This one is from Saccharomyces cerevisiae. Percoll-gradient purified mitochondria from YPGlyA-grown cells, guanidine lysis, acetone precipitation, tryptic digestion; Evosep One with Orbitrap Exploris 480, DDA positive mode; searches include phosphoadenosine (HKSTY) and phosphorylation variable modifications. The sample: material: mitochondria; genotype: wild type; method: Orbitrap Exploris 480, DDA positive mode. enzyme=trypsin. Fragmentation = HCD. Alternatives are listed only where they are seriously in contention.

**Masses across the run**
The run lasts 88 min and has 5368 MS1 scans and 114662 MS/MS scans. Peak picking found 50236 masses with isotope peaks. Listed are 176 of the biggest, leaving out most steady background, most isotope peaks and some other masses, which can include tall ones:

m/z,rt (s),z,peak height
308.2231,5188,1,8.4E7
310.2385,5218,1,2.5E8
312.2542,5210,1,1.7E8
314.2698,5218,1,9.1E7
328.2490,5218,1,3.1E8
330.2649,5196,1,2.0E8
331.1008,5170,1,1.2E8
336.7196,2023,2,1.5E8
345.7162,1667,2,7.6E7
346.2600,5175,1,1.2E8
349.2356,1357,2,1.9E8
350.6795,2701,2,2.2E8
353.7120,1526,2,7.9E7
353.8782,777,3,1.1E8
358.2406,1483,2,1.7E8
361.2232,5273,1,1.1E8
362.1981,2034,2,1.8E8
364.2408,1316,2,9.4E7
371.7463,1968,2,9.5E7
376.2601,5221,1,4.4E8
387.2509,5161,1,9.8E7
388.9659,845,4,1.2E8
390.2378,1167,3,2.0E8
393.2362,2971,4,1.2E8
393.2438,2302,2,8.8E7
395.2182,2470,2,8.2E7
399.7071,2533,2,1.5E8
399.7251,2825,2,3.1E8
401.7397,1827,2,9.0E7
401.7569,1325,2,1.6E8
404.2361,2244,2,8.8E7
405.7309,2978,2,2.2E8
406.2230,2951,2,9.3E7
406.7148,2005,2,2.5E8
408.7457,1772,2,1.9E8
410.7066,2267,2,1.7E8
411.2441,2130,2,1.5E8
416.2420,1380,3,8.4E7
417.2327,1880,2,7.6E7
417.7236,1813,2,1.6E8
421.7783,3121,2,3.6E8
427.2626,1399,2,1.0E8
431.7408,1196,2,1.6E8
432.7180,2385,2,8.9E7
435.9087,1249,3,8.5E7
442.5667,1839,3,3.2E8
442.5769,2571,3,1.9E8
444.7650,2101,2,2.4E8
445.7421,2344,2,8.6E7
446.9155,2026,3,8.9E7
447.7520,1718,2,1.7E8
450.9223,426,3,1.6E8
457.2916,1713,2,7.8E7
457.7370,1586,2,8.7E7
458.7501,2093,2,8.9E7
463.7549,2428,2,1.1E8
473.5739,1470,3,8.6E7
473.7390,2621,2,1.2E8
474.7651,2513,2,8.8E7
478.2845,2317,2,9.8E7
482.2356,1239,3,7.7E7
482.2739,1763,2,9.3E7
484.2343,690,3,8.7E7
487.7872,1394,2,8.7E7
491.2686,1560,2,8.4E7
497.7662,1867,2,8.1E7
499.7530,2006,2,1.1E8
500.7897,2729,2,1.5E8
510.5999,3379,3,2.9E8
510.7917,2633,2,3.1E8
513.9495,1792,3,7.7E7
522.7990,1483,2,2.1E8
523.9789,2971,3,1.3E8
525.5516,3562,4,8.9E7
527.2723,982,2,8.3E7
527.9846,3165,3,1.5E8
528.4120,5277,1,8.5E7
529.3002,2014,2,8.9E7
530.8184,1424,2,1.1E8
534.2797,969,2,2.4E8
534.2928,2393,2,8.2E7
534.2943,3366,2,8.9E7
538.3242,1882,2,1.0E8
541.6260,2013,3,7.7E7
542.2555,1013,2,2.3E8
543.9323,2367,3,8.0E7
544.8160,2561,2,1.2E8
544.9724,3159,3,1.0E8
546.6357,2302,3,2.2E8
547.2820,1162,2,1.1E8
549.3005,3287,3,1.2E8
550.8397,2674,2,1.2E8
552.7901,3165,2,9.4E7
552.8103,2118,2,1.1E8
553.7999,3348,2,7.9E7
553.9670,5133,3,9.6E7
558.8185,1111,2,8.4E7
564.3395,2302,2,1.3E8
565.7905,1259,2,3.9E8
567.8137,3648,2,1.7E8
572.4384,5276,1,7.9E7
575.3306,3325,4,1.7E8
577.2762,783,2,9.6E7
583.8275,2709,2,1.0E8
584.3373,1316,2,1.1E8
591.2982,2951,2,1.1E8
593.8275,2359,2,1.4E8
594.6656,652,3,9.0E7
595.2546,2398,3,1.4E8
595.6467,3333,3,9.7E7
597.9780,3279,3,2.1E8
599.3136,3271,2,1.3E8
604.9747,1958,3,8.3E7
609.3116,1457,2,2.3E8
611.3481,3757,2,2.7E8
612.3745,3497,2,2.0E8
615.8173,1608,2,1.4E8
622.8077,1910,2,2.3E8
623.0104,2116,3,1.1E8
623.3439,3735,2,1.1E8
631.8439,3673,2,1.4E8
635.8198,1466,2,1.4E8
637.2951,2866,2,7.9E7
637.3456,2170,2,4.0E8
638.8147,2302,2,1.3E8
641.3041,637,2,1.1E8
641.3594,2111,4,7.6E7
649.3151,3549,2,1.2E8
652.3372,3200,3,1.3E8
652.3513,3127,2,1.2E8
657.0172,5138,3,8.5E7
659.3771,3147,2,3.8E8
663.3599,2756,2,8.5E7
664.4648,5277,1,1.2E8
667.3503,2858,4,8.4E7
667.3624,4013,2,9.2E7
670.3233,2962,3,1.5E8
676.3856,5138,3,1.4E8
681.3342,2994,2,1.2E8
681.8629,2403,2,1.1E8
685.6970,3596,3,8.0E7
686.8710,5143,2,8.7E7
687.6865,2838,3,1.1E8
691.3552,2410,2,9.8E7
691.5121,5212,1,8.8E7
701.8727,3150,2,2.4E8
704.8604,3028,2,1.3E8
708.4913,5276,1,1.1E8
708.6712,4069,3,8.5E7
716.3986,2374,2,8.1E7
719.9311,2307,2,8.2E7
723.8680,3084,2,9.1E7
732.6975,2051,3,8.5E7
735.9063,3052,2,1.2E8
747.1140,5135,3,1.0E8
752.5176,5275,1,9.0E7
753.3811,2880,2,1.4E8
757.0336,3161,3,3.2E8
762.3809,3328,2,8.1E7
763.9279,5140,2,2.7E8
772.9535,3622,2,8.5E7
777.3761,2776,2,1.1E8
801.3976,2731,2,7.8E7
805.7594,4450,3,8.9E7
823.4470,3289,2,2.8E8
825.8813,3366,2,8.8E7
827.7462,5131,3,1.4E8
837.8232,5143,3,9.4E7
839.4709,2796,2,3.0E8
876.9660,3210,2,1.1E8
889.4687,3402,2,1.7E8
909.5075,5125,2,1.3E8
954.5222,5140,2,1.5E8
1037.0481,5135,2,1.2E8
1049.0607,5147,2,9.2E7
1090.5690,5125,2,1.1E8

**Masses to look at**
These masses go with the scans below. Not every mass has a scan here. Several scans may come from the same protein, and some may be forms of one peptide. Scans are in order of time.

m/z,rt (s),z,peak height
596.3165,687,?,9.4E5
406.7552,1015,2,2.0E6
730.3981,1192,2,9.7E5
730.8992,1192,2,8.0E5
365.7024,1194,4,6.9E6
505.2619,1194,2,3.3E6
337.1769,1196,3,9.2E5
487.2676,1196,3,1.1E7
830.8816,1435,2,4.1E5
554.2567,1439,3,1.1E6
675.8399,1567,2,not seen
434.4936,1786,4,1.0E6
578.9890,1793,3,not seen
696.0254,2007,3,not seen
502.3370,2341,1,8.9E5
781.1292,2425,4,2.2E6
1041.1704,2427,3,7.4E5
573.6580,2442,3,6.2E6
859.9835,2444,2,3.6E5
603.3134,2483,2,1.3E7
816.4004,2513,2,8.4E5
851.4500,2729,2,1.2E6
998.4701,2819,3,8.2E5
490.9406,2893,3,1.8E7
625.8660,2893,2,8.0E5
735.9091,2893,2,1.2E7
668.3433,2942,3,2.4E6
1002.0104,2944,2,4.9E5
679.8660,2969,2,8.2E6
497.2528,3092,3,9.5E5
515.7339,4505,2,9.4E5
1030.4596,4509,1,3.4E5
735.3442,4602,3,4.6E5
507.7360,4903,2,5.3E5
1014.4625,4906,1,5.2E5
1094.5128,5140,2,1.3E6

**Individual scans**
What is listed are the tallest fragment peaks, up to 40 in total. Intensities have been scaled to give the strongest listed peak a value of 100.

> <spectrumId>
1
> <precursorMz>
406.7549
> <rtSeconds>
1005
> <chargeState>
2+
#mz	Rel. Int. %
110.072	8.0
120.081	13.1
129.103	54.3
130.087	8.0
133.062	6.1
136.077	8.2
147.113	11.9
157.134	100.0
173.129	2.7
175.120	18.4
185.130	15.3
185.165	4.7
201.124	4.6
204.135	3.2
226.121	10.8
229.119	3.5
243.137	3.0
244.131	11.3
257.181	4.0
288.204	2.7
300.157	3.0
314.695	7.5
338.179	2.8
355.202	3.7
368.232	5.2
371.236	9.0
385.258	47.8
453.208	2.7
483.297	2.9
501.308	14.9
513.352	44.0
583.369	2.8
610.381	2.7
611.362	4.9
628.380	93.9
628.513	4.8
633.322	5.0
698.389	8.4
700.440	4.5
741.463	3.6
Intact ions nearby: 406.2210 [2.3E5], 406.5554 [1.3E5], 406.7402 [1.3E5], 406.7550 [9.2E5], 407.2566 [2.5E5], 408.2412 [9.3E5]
Peak assignments: 157.13: a2; 628.38: y5; 385.26: y3; 513.35: y4; 175.12: y1; 185.13: b2; 244.13: internal DK; 371.24: y6²⁺; 314.70: y5²⁺; 368.23: y3-NH3; 611.36: y5-NH3; 201.12: internal ID-CO; 257.18: y4²⁺; 741.46: y6; 229.12: internal ID; 300.16: b3; 288.20: y2
Match: AIDKPIR
Match probability: 0.99
From: Aldehyde dehydrogenase 5, mitochondrial (ALD5, P40047)

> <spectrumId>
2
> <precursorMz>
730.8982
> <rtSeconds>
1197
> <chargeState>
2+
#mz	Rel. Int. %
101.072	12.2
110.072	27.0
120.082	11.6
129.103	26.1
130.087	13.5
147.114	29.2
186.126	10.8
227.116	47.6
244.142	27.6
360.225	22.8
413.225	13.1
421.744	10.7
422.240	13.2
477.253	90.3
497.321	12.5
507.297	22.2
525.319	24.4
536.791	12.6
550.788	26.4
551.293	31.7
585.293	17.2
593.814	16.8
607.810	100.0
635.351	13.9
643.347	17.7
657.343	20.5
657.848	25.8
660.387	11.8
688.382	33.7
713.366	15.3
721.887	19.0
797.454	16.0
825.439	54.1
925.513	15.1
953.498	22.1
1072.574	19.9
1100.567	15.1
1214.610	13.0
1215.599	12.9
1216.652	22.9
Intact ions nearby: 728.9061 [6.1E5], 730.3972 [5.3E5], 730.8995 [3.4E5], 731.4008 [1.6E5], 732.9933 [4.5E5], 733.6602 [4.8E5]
Peak assignments: 607.81: b10²⁺; 477.25: b8²⁺; 825.44: b7; 227.12: b2-NH3; 688.38: b6; 551.29: b9²⁺ M+1; 147.11: y1; 244.14: b2; 110.07: Imm-H; 550.79: b9²⁺; 129.10: y1-H2O; 657.85: b11²⁺ M+1; 525.32: b5; 1216.65: y10; 360.23: y3; 507.30: y4; 953.50: b8; 657.34: b11²⁺; 1072.57: a9; 721.89: precursor-NH3²⁺; 1100.57: b9; 635.35: y5; 130.09: y1-NH3; 413.23: b7²⁺; 1214.61: b10; 497.32: a5; 101.07: Imm-Q; 660.39: a6; 120.08: Imm-F
Match: SRPAIYHQFNVK selected as M+1
Match probability: 0.99
From: Large ribosomal subunit protein bL31m (MRPL36, P36531)

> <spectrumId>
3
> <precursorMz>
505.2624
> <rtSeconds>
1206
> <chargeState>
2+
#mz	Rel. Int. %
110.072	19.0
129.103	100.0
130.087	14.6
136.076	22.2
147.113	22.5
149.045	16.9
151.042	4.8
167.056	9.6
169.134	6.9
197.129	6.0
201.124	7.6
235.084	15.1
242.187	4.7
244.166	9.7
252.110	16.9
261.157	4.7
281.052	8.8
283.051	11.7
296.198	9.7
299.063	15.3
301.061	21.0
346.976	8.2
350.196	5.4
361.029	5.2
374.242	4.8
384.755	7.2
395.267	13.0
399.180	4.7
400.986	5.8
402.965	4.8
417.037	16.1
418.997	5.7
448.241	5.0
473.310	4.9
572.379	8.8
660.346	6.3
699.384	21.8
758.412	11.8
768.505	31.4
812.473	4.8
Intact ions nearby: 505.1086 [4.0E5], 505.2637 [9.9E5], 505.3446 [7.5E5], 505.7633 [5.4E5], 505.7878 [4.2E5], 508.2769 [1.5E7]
Peak assignments: 129.10: y1-H2O; 147.11: y1; 136.08: Imm-Y; 110.07: Imm-H; 252.11: b2; 235.08: b2-NH3; 130.09: y1-NH3; 758.41: y6; 448.24: y7²⁺; 242.19: y2-H2O; 399.18: b3
Match: NHFTYSIK
Match probability: 0.99
From: Aldehyde dehydrogenase 5, mitochondrial (ALD5, P40047)

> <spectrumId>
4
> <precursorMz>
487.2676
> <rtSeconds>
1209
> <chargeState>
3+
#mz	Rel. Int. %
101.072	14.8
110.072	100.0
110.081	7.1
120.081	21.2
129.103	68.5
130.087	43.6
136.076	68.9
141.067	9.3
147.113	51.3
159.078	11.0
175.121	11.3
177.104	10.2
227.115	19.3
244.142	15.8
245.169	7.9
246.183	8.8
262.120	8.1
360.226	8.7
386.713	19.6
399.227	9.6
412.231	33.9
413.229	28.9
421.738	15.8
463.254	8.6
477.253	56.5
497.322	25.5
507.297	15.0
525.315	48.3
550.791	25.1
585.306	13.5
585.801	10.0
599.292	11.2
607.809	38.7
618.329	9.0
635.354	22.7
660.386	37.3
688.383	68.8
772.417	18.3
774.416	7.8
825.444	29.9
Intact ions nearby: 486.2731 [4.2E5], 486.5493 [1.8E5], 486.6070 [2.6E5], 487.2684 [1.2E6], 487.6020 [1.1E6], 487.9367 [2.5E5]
Peak assignments: 110.07: Imm-H; 136.08: Imm-Y; 688.38: b6; 129.10: y1-H2O; 477.25: b8²⁺; 147.11: y1; 525.32: b5; 130.09: y1-NH3; 607.81: b10²⁺; 660.39: a6; 412.23: b4; 825.44: b7; 413.23: b7²⁺; 497.32: a5; 550.79: b9²⁺; 635.35: y5; 120.08: Imm-F; 386.71: y6²⁺; 227.12: b2-NH3; 772.42: y6; 244.14: b2; 507.30: y4; 101.07: Imm-Q; 599.29: b10-NH3²⁺; 618.33: y5-NH3; 246.18: y2; 360.23: y3; 262.12: internal FN
Match: SRPAIYHQFNVK
Match probability: 0.99
From: Large ribosomal subunit protein bL31m (MRPL36, P36531)

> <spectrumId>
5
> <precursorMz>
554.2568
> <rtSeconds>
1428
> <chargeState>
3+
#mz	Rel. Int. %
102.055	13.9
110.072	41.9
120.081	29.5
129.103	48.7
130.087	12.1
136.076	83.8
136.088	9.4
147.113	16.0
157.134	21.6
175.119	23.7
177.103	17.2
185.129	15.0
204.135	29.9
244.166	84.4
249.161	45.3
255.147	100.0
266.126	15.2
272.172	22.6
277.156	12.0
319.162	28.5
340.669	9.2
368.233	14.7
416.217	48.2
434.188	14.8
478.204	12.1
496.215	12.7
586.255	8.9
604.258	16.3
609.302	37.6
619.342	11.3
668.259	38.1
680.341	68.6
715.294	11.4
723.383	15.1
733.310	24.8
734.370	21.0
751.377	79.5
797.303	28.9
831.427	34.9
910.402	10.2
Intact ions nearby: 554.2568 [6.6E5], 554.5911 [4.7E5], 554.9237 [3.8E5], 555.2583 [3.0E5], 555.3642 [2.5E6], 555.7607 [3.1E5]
Peak assignments: 751.38: b7; 680.34: b6; 129.10: y1-H2O; 110.07: Imm-H; 668.26: y6; 609.30: b5; 204.14: y2; 797.30: y7; 319.16: y3; 604.26: y6-CH4SO; 147.11: y1; 266.13: b2; 723.38: a7; 434.19: y4; 102.06: Imm-E; 496.22: b4; 478.20: b4-H2O; 130.09: y1-NH3; 340.67: b6²⁺
Match: HQETLAAIESM[+15.9949]DN[+0.9840]GK
Match probability: 0.99
From: Aldehyde dehydrogenase 5, mitochondrial (ALD5, P40047)

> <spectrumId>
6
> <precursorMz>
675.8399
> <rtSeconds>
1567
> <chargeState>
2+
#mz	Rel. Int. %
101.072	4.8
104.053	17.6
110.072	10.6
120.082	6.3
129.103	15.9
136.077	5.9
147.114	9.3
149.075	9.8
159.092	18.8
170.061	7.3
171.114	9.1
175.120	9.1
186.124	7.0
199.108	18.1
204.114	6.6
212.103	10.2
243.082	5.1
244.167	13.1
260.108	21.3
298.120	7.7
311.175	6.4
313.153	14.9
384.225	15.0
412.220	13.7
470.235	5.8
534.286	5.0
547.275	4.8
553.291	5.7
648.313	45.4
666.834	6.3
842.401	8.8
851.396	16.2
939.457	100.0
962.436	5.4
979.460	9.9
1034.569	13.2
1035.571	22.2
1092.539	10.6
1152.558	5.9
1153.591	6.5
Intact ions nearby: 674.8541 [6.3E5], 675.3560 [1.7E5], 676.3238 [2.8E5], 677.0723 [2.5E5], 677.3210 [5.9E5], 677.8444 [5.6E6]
Peak assignments: 939.46: y9; 199.11: b2; 384.23: a4; 313.15: b3; 412.22: b4; 175.12: y1; 171.11: a2; 842.40: y8; 311.18: internal PNV; 120.08: Imm-F; 666.83: precursor-H2O²⁺; 1152.56: y11; 470.24: y9²⁺
Match: TPNVPSGTSFSTR
Match probability: 0.90
From: Membrane-anchored lipid-binding protein LAM6 (LAM6, Q08001)

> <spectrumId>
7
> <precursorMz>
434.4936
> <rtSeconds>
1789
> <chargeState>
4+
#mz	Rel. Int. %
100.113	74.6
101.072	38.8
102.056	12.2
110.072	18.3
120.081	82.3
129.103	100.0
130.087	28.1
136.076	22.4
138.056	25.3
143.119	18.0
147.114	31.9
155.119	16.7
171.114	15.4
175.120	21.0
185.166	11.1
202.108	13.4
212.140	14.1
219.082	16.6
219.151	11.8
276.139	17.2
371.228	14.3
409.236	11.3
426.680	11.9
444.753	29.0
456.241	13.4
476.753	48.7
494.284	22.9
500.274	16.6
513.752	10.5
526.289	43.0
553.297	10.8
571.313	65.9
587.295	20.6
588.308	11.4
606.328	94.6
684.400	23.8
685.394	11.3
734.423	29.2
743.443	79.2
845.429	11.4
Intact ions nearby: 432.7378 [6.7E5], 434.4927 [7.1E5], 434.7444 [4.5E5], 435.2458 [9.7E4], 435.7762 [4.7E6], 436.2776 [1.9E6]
Peak assignments: 129.10: y1-H2O; 606.33: y5; 120.08: Imm-F; 571.31: b5; 476.75: y8²⁺; 526.29: y9²⁺; 101.07: Imm-Q; 147.11: y1; 734.42: y6; 444.75: y8-CH4SO²⁺; 130.09: y1-NH3; 684.40: b6; 494.28: y9-CH4SO²⁺; 143.12: internal VA-CO; 276.14: internal M[+15.9949]K; 500.27: b4; 219.08: internal AM[+15.9949]; 171.11: internal VA; 371.23: b3; 102.06: Imm-E; 588.31: y5-H2O; 553.30: b5-H2O
Match: KELEALVAM[+15.9949]KPSQFK
Match probability: 0.99
From: NADH-cytochrome b5 reductase 1 (CBR1, P38626)

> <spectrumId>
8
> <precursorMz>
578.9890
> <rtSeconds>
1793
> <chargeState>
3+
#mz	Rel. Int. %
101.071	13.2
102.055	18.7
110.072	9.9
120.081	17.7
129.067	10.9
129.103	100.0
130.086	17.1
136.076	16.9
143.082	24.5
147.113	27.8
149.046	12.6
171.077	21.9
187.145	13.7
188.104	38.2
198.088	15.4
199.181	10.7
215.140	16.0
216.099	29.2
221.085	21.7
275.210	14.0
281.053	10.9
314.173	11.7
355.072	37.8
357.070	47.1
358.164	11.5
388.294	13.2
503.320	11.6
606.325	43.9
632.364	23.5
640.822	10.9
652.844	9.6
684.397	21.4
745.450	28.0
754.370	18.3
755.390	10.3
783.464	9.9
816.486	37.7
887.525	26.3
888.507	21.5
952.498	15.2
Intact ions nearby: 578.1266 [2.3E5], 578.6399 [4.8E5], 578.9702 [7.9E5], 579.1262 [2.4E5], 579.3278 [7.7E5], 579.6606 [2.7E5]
The same neutral mass as scan 7, in a different charge state and at about the same time. Shared peaks include that scan's b6, y1 and y5.
Peak assignments: 129.10: y1-H2O; 606.33: y5; 147.11: y1; 684.40: b6; 102.06: Imm-E; 120.08: Imm-F; 130.09: y1-NH3; 952.50: y8; 101.07: Imm-Q; 783.46: b7
Match: KELEALVAM[+15.9949]KPSQFK
Match probability: 0.90
From: NADH-cytochrome b5 reductase 1 (CBR1, P38626)
Likely interfering peptide: NTLTSSNEAALEDIKK/3 at m/z 578.64, with 216.10: b2; 275.21: y2; 388.29: y3; 503.32: y4; 632.36: y5; 745.45: y6; 816.49: y7; 887.53: y8

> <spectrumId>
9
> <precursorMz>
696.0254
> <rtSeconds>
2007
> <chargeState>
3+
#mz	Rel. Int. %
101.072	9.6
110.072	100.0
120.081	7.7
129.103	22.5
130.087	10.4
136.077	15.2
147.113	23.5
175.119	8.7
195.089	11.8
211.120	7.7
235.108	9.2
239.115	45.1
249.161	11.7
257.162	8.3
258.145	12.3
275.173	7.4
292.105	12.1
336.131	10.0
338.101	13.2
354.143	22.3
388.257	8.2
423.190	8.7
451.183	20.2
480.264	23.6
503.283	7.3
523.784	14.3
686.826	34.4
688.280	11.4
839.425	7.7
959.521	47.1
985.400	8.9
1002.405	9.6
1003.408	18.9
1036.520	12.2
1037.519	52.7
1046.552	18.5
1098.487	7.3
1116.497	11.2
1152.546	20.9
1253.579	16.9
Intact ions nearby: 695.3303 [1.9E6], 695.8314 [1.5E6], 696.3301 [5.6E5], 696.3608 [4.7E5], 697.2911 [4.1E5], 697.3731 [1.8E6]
Peak assignments: 110.07: Imm-H; 136.08: Imm-Y; 249.16: a2; 175.12: y1
Match: YIPDKNVGVLAGNSVHMDR selected as M+1
Match probability: 0.30
Close rivals: TVLLNDMIIKNHTEDDSK, 0.10
More than one sequence is compatible with the scan.
From: Oligoribonuclease, mitochondrial (REX2, P54964), if the peptide is right

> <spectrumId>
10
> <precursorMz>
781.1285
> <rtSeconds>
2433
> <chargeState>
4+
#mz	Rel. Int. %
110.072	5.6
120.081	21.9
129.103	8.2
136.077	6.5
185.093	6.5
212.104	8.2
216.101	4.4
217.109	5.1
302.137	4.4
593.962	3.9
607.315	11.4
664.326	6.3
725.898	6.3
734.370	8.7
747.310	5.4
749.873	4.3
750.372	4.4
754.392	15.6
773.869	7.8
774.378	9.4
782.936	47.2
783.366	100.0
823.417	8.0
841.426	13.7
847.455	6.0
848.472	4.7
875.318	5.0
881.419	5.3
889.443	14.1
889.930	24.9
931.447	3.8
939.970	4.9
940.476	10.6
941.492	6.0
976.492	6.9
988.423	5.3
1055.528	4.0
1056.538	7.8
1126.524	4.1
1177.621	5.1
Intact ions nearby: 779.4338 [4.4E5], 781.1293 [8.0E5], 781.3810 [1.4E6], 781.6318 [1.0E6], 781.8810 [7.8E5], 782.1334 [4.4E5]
Peak assignments: 120.08: Imm-F; 754.39: b6; 889.44: y16²⁺; 841.43: b7; 607.32: b5; 940.48: b8; 734.37: y6; 129.10: y1-H2O; 823.42: b7-H2O; 976.49: y8; 136.08: Imm-Y; 847.46: y7; 302.14: internal SVD; 1055.53: b9; 931.45: y17-NH3²⁺
Match: RYSSLFSVDSTTPNSSSETVELSEENKK
Match probability: 0.90
From: Large ribosomal subunit protein bL31m (MRPL36, P36531)

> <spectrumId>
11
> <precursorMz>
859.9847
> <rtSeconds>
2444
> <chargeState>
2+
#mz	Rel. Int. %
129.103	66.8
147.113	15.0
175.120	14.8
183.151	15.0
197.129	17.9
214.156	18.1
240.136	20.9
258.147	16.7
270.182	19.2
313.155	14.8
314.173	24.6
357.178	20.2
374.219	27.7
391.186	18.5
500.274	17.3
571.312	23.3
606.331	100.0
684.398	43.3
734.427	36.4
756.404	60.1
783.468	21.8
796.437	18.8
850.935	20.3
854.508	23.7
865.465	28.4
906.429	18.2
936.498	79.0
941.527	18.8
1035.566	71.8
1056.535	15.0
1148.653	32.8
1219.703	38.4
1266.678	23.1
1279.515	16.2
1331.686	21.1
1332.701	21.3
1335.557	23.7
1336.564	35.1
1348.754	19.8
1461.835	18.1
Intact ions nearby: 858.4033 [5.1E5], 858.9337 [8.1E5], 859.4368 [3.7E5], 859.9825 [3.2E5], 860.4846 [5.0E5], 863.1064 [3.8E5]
Compared with scan 8, this peptide measures about 15.99 Da lighter. Shared peaks include scan 8's b6, b7, y1 and y5. Moved by the same mass: scan 8's y8 to 936.50.
Peak assignments: 606.33: y5; 936.50: y8; 1035.57: y9; 129.10: y1-H2O; 684.40: b6; 1219.70: y11; 734.43: y6; 1148.65: y10; 865.47: y7; 314.17: internal LEA; 854.51: b8; 571.31: b5; 783.47: b7; 1332.70: y12-NH3 M+1; 1331.69: y12-NH3; 240.14: b2-H2O; 1348.75: y12; 1461.84: y13; 500.27: b4; 258.15: b2; 147.11: y1; 313.16: internal PSQ
Match: KELEALVAMKPSQFK
Match probability: 0.99
From: NADH-cytochrome b5 reductase 1 (CBR1, P38626)

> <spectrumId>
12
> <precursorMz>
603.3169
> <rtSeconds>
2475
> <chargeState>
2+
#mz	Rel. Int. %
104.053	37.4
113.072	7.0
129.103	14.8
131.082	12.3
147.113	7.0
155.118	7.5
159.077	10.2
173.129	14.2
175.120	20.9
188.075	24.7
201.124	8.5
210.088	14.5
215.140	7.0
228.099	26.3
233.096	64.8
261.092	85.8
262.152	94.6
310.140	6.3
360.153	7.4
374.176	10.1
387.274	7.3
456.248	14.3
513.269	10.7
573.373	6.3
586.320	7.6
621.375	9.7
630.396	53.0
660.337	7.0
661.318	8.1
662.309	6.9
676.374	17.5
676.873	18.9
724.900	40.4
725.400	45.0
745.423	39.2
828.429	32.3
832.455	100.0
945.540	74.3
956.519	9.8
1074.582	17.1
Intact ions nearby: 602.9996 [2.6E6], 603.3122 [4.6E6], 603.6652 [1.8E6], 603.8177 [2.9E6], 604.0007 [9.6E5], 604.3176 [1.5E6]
Peak assignments: 832.46: y8; 261.09: b2; 945.54: y9; 233.10: a2; 630.40: y6; 745.42: y7; 104.05: Imm-M; 175.12: y1; 1074.58: y10; 173.13: internal LS-CO; 374.18: b3; 201.12: internal LS; 387.27: y3; 573.37: y5
Match: MELSDGSVVIR
Match probability: 0.99
From: Large ribosomal subunit protein bL31m (MRPL36, P36531)

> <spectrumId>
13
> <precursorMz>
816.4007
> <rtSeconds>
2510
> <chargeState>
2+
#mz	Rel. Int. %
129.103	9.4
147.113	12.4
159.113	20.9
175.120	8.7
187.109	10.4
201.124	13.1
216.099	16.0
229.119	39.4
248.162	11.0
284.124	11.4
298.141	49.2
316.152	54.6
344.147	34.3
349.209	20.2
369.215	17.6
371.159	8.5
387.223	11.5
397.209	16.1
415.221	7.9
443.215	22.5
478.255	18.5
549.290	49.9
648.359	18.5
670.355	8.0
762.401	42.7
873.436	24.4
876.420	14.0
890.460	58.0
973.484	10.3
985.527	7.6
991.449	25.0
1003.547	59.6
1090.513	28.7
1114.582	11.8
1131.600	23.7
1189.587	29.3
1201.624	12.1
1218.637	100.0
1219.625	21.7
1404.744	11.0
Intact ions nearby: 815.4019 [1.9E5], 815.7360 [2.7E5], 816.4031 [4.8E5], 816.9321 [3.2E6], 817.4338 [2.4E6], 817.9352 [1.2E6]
Peak assignments: 316.15: a3; 344.15: b3; 1189.59: y12; 1090.51: y11; 991.45: y10; 443.22: b4; 876.42: y9; 175.12: y1; 415.22: a4
Match: DDLVVVDANSGGSLDR
Match probability: 0.85
From: Large ribosomal subunit protein bL31m (MRPL36, P36531)

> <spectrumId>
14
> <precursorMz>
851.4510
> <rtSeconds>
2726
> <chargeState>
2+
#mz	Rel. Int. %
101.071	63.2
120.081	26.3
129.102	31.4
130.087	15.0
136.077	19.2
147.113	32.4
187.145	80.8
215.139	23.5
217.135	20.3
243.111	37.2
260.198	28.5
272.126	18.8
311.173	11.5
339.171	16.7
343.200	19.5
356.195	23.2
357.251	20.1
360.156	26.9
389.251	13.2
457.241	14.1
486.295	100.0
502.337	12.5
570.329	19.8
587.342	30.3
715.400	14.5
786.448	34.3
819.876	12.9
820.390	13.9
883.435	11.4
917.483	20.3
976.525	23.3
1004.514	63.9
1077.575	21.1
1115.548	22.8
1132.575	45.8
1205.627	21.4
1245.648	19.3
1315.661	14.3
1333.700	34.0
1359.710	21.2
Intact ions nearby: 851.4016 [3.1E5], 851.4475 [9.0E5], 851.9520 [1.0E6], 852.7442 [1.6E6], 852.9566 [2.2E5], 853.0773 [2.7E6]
Peak assignments: 486.30: y4; 187.15: a2; 1004.51: y9; 101.07: Imm-Q; 1132.58: y10; 243.11: internal QN; 786.45: y7; 147.11: y1; 129.10: y1-H2O; 587.34: y5; 260.20: y2; 215.14: b2; 356.20: internal IQN; 1115.55: b10; 1359.71: y12; 917.48: y8; 570.33: b5; 343.20: b3; 1245.65: y11; 130.09: y1-NH3; 715.40: y6; 457.24: b4
Match: TIQNLQSMAQTPELK
Match probability: 0.99
From: Oligoribonuclease, mitochondrial (REX2, P54964)

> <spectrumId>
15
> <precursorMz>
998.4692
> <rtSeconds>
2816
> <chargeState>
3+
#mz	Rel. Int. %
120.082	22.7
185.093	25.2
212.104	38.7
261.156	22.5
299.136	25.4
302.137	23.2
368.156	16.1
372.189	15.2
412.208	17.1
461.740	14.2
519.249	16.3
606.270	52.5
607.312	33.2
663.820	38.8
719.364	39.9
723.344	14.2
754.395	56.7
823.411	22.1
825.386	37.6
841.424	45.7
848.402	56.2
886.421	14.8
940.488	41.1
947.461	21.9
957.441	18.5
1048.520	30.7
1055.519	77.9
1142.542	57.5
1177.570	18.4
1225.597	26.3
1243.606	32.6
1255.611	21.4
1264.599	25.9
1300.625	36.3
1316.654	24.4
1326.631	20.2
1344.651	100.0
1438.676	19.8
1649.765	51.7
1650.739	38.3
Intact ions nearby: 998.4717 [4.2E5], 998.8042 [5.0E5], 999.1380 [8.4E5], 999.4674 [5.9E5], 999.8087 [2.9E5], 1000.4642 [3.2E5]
Compared with scan 10, the neutral mass is about 128.10 Da lighter. Recurring here: scan 10's b5, b6, b7, b8 and b9. Moved by the same mass, divided by the ion's charge: scan 10's y6 to 606.27 (y5 here), y7 to 719.36 (y6 here), y8 to 848.40 (y7 here), y16²⁺ to 825.39 (y15²⁺ here).
Peak assignments: 1344.65: b12; 1055.52: b9; 1142.54: b10; 754.40: b6; 848.40: y7; 606.27: y5; 1649.77: y15; 841.42: b7; 940.49: b8; 719.36: y6; 663.82: b12-H2O²⁺; 212.10: internal PN; 825.39: y15²⁺; 607.31: b5; 1243.61: b11; 1048.52: y9; 1225.60: b11-H2O; 1264.60: y11; 299.14: internal PNS; 1316.65: a12; 302.14: internal SVD; 120.08: Imm-F; 261.16: y2; 823.41: b7-H2O; 947.46: y8; 1326.63: b12-H2O; 1438.68: y13; 1177.57: y10; 412.21: b7-H2O²⁺; 519.25: y4; 372.19: y3-H2O; 461.74: b8-H2O²⁺
Match: RYSSLFSVDSTTPNSSSETVELSEENK
Match probability: 0.99
From: Large ribosomal subunit protein bL31m (MRPL36, P36531)

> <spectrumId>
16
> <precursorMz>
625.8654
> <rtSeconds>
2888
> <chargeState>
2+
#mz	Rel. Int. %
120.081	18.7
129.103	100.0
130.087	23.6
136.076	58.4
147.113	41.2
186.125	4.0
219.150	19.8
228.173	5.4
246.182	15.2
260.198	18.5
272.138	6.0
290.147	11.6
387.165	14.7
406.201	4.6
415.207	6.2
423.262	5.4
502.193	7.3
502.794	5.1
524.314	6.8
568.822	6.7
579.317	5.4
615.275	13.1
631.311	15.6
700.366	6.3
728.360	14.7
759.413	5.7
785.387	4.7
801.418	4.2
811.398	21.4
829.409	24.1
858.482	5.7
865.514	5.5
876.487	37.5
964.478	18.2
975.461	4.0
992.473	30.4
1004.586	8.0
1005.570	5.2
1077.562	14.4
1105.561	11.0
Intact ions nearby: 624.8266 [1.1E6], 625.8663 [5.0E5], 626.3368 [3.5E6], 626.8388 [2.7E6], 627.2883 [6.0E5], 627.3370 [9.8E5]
Peak assignments: 129.10: y1-H2O; 147.11: y1; 876.49: y8; 130.09: y1-NH3; 219.15: a2; 120.08: Imm-F; 631.31: internal PTVFAD; 246.18: y2; 1004.59: y9; 858.48: y8-H2O; 228.17: y2-H2O; 579.32: y5; 502.79: y9²⁺
Match: FVKPTVFADVK
Match probability: 0.99
From: Aldehyde dehydrogenase 5, mitochondrial (ALD5, P40047)

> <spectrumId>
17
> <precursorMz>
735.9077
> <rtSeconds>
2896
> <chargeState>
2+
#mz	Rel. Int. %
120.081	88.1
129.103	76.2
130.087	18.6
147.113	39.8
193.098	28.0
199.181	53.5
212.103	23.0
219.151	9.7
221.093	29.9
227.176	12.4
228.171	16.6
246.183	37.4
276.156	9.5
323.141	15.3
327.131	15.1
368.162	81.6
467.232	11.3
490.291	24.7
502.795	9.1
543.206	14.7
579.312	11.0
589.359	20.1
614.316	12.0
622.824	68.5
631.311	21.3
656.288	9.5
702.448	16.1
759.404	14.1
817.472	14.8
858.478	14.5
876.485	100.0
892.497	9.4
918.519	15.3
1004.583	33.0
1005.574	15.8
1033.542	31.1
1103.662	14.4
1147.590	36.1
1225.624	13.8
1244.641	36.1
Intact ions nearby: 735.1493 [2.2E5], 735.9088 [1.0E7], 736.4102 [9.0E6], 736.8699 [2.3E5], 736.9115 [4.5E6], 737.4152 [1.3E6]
Against scan 16, this peptide measures about 220.08 Da heavier. The two peak together, so the shorter may have broken off the longer in the ion source. Shared peaks include scan 16's y1, y2, y5, y8, y9 and y9²⁺.
Peak assignments: 876.49: y8; 120.08: Imm-F; 368.16: b3; 129.10: y1-H2O; 147.11: y1; 246.18: y2; 1004.58: y9; 221.09: b2; 193.10: a2; 631.31: internal PTVFAD; 130.09: y1-NH3; 228.17: y2-H2O; 858.48: y8-H2O; 1103.66: y10; 1225.62: b11; 467.23: b4; 579.31: y5; 892.50: b8; 502.80: y9²⁺
Match: GYFVKPTVFADVK
Match probability: 0.99
From: Aldehyde dehydrogenase 5, mitochondrial (ALD5, P40047)
Likely interfering peptide: IIPNDTDIVTLEK/2 at m/z 735.91, with 227.18: b2; 276.16: y2; 490.29: y4; 589.36: y5; 817.47: y7; 918.52: y8; 1033.54: y9; 1147.59: y10; 1244.64: y11

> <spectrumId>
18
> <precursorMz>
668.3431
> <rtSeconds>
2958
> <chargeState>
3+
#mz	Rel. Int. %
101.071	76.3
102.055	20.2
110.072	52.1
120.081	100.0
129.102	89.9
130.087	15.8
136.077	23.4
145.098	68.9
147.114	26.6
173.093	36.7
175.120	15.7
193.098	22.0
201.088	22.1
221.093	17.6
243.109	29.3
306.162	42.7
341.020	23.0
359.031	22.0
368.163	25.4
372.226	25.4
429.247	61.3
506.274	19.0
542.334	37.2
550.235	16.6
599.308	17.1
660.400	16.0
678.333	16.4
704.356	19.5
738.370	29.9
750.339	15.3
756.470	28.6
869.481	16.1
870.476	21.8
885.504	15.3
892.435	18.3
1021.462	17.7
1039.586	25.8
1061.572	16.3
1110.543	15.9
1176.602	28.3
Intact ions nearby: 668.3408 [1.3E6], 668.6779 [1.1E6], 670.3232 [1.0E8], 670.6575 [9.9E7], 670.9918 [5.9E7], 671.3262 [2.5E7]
Peak assignments: 120.08: Imm-F; 306.16: y2; 1039.59: b9; 368.16: b3; 136.08: Imm-Y; 193.10: a2; 102.06: Imm-E; 704.36: y12²⁺; 892.44: y7; 221.09: b2; 550.24: y4; 678.33: y5; 1110.54: y9; 175.12: y1
Match: GYFVKPTVFADVKEDMR selected as M+1
Match probability: 0.99
From: Aldehyde dehydrogenase 5, mitochondrial (ALD5, P40047)

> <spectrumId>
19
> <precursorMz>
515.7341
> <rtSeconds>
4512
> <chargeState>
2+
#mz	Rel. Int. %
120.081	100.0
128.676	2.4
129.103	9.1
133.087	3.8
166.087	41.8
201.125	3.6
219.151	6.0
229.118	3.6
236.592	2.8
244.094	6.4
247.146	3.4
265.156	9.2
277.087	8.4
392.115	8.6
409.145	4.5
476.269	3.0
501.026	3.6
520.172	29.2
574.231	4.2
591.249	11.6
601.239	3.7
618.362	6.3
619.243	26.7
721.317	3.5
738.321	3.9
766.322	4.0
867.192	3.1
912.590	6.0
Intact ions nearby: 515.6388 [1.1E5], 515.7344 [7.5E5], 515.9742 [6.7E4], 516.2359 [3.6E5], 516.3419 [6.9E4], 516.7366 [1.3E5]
Peak assignments: 120.08: Imm-F; 166.09: y1; 520.17: b4; 619.24: b5; 591.25: a5; 265.16: y2; 392.12: b3; 277.09: b2; 244.09: internal DQ; 766.32: b6; 738.32: a6; 601.24: b5-H2O; 247.15: y2-H2O
Match: M[+15.9949]EDQVFVF
Match probability: 0.99
From: NADH-cytochrome b5 reductase 1 (CBR1, P38626)

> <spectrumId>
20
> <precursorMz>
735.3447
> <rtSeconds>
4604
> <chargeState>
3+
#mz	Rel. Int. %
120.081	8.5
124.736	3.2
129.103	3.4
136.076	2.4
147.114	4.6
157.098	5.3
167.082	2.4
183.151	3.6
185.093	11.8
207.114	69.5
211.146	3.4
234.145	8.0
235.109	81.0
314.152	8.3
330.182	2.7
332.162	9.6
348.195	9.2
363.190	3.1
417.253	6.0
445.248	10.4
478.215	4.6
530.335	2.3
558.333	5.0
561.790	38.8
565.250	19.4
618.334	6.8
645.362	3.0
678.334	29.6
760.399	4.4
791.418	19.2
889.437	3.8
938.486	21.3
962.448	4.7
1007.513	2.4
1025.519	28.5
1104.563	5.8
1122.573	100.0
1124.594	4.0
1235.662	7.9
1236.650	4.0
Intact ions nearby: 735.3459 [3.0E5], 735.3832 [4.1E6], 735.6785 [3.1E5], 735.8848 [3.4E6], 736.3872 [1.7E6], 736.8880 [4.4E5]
Peak assignments: 120.08: Imm-F; 962.45: y8; 147.11: y1; 129.10: y1-H2O; 645.36: y5; 136.08: Imm-Y
Match: AFGM[+15.9949]DDYLSLLDDSEQQIK
Match probability: 0.60
From: Large ribosomal subunit protein bL31m (MRPL36, P36531), if the peptide is right
Likely interfering peptide: SFLPSFILSDESK/2 at m/z 735.38, with 234.15: y2; 235.11: b2; 348.20: b3; 363.19: y3; 445.25: b4; 478.22: y4; 565.25: y5; 678.33: y6; 791.42: y7; 938.49: y8; 1025.52: y9; 1122.57: y10

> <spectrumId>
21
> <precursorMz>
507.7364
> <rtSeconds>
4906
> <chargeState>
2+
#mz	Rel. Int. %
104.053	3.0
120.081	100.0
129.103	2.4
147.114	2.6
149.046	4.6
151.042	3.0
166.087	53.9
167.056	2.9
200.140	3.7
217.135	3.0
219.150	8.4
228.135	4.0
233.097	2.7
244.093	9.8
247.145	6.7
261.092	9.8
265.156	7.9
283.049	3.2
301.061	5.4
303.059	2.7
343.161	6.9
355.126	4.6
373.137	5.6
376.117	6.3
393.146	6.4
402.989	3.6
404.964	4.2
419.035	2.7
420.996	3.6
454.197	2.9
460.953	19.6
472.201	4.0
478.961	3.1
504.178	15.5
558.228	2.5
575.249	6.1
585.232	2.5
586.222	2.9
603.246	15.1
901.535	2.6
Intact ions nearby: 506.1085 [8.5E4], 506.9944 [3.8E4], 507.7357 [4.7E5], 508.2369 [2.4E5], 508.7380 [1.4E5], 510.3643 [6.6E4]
Relative to scan 19, this peptide measures about 16.00 Da lighter. Shared peaks include that scan's y1 and y2. Moved by the same mass: that scan's b2 to 261.09, b3 to 376.12, b4 to 504.18, b5 to 603.25.
Peak assignments: 120.08: Imm-F; 166.09: y1; 504.18: b4; 603.25: b5; 244.09: internal DQ; 261.09: b2; 265.16: y2; 343.16: internal DQV; 247.15: y2-H2O; 376.12: b3; 575.25: a5; 373.14: internal EDQ; 355.13: internal EDQ-H2O; 228.14: internal QV; 200.14: internal QV-CO; 104.05: Imm-M; 586.22: b5-NH3; 233.10: a2; 585.23: b5-H2O
Match: MEDQVFVF
Match probability: 0.99
From: NADH-cytochrome b5 reductase 1 (CBR1, P38626)

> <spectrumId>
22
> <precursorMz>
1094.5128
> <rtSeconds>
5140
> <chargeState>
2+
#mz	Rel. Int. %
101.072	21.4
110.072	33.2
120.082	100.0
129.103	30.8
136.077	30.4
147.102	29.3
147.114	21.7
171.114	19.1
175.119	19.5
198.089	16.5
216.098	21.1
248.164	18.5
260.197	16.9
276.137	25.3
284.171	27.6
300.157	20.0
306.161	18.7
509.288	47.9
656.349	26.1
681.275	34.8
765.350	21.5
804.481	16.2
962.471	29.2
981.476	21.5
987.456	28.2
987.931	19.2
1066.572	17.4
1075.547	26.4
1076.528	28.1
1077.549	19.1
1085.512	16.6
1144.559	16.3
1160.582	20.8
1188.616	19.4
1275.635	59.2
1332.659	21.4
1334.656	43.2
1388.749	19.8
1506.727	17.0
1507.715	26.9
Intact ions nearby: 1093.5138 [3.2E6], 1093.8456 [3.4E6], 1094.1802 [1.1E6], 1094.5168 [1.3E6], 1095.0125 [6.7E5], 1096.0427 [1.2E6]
Peak assignments: 120.08: Imm-F; 1275.64: y11; 129.10: y1-H2O; 136.08: Imm-Y; 962.47: y8; 1075.55: y9; 276.14: b3; 147.11: y1; 101.07: Imm-Q; 1388.75: y12; 1188.62: y10; 260.20: y2; 1085.51: precursor-H2O²⁺
Match: AFGMDDYLSLLDDSEQQIK
Match probability: 0.90
From: Large ribosomal subunit protein bL31m (MRPL36, P36531)

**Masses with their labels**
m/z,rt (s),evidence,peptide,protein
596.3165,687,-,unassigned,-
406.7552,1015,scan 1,AIDKPIR,ALD5
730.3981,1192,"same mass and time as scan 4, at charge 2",SRPAIYHQFNVK,MRPL36
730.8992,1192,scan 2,SRPAIYHQFNVK selected as M+1,MRPL36
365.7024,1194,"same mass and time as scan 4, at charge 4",SRPAIYHQFNVK,MRPL36
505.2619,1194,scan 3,NHFTYSIK,ALD5
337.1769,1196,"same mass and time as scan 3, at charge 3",NHFTYSIK,ALD5
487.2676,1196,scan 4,SRPAIYHQFNVK,MRPL36
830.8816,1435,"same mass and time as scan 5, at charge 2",HQETLAAIESM[+15.9949]DN[+0.9840]GK,ALD5
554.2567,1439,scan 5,HQETLAAIESM[+15.9949]DN[+0.9840]GK,ALD5
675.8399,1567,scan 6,TPNVPSGTSFSTR,LAM6
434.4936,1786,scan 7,KELEALVAM[+15.9949]KPSQFK,CBR1
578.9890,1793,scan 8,KELEALVAM[+15.9949]KPSQFK,CBR1
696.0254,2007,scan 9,YIPDKNVGVLAGNSVHMDR selected as M+1 (only a guess),"REX2, if the peptide is right"
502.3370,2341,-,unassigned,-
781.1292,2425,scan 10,RYSSLFSVDSTTPNSSSETVELSEENKK,MRPL36
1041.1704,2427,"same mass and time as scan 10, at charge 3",RYSSLFSVDSTTPNSSSETVELSEENKK,MRPL36
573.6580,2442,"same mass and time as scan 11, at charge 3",KELEALVAMKPSQFK,CBR1
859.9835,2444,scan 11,KELEALVAMKPSQFK,CBR1
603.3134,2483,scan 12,MELSDGSVVIR,MRPL36
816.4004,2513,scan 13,DDLVVVDANSGGSLDR,MRPL36
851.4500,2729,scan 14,TIQNLQSMAQTPELK,REX2
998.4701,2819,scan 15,RYSSLFSVDSTTPNSSSETVELSEENK,MRPL36
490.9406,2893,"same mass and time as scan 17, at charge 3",GYFVKPTVFADVK,ALD5
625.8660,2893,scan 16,FVKPTVFADVK,ALD5
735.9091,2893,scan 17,GYFVKPTVFADVK,ALD5
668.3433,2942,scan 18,GYFVKPTVFADVKEDMR selected as M+1,ALD5
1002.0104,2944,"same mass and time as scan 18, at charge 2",GYFVKPTVFADVKEDMR selected as M+1,ALD5
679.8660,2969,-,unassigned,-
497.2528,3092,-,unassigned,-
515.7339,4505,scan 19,M[+15.9949]EDQVFVF,CBR1
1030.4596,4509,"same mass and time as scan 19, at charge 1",M[+15.9949]EDQVFVF,CBR1
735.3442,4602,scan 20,AFGM[+15.9949]DDYLSLLDDSEQQIK (uncertain),"MRPL36, if the peptide is right"
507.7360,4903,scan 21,MEDQVFVF,CBR1
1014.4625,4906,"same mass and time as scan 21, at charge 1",MEDQVFVF,CBR1
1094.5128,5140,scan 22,AFGMDDYLSLLDDSEQQIK,MRPL36

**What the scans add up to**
- Scans 1, 3, 5, 16, 17 and 18: 6 peptides of Aldehyde dehydrogenase 5, mitochondrial (ALD5, P40047). These scans cover residues 120-134, 170-177, 398-414 and 514-520 of its 520 residues.
- Scans 2, 4, 10, 12, 13, 15 and 22: 6 peptides of Large ribosomal subunit protein bL31m (MRPL36, P36531). These scans cover residues 37-59, 85-100, 104-131 and 147-165 of its 177 residues. Scan 20 may belong here too.
- Scans 7, 8, 11, 19 and 21: 2 peptides of NADH-cytochrome b5 reductase 1 (CBR1, P38626). These scans cover residues 194-208 and 277-284 of its 284 residues.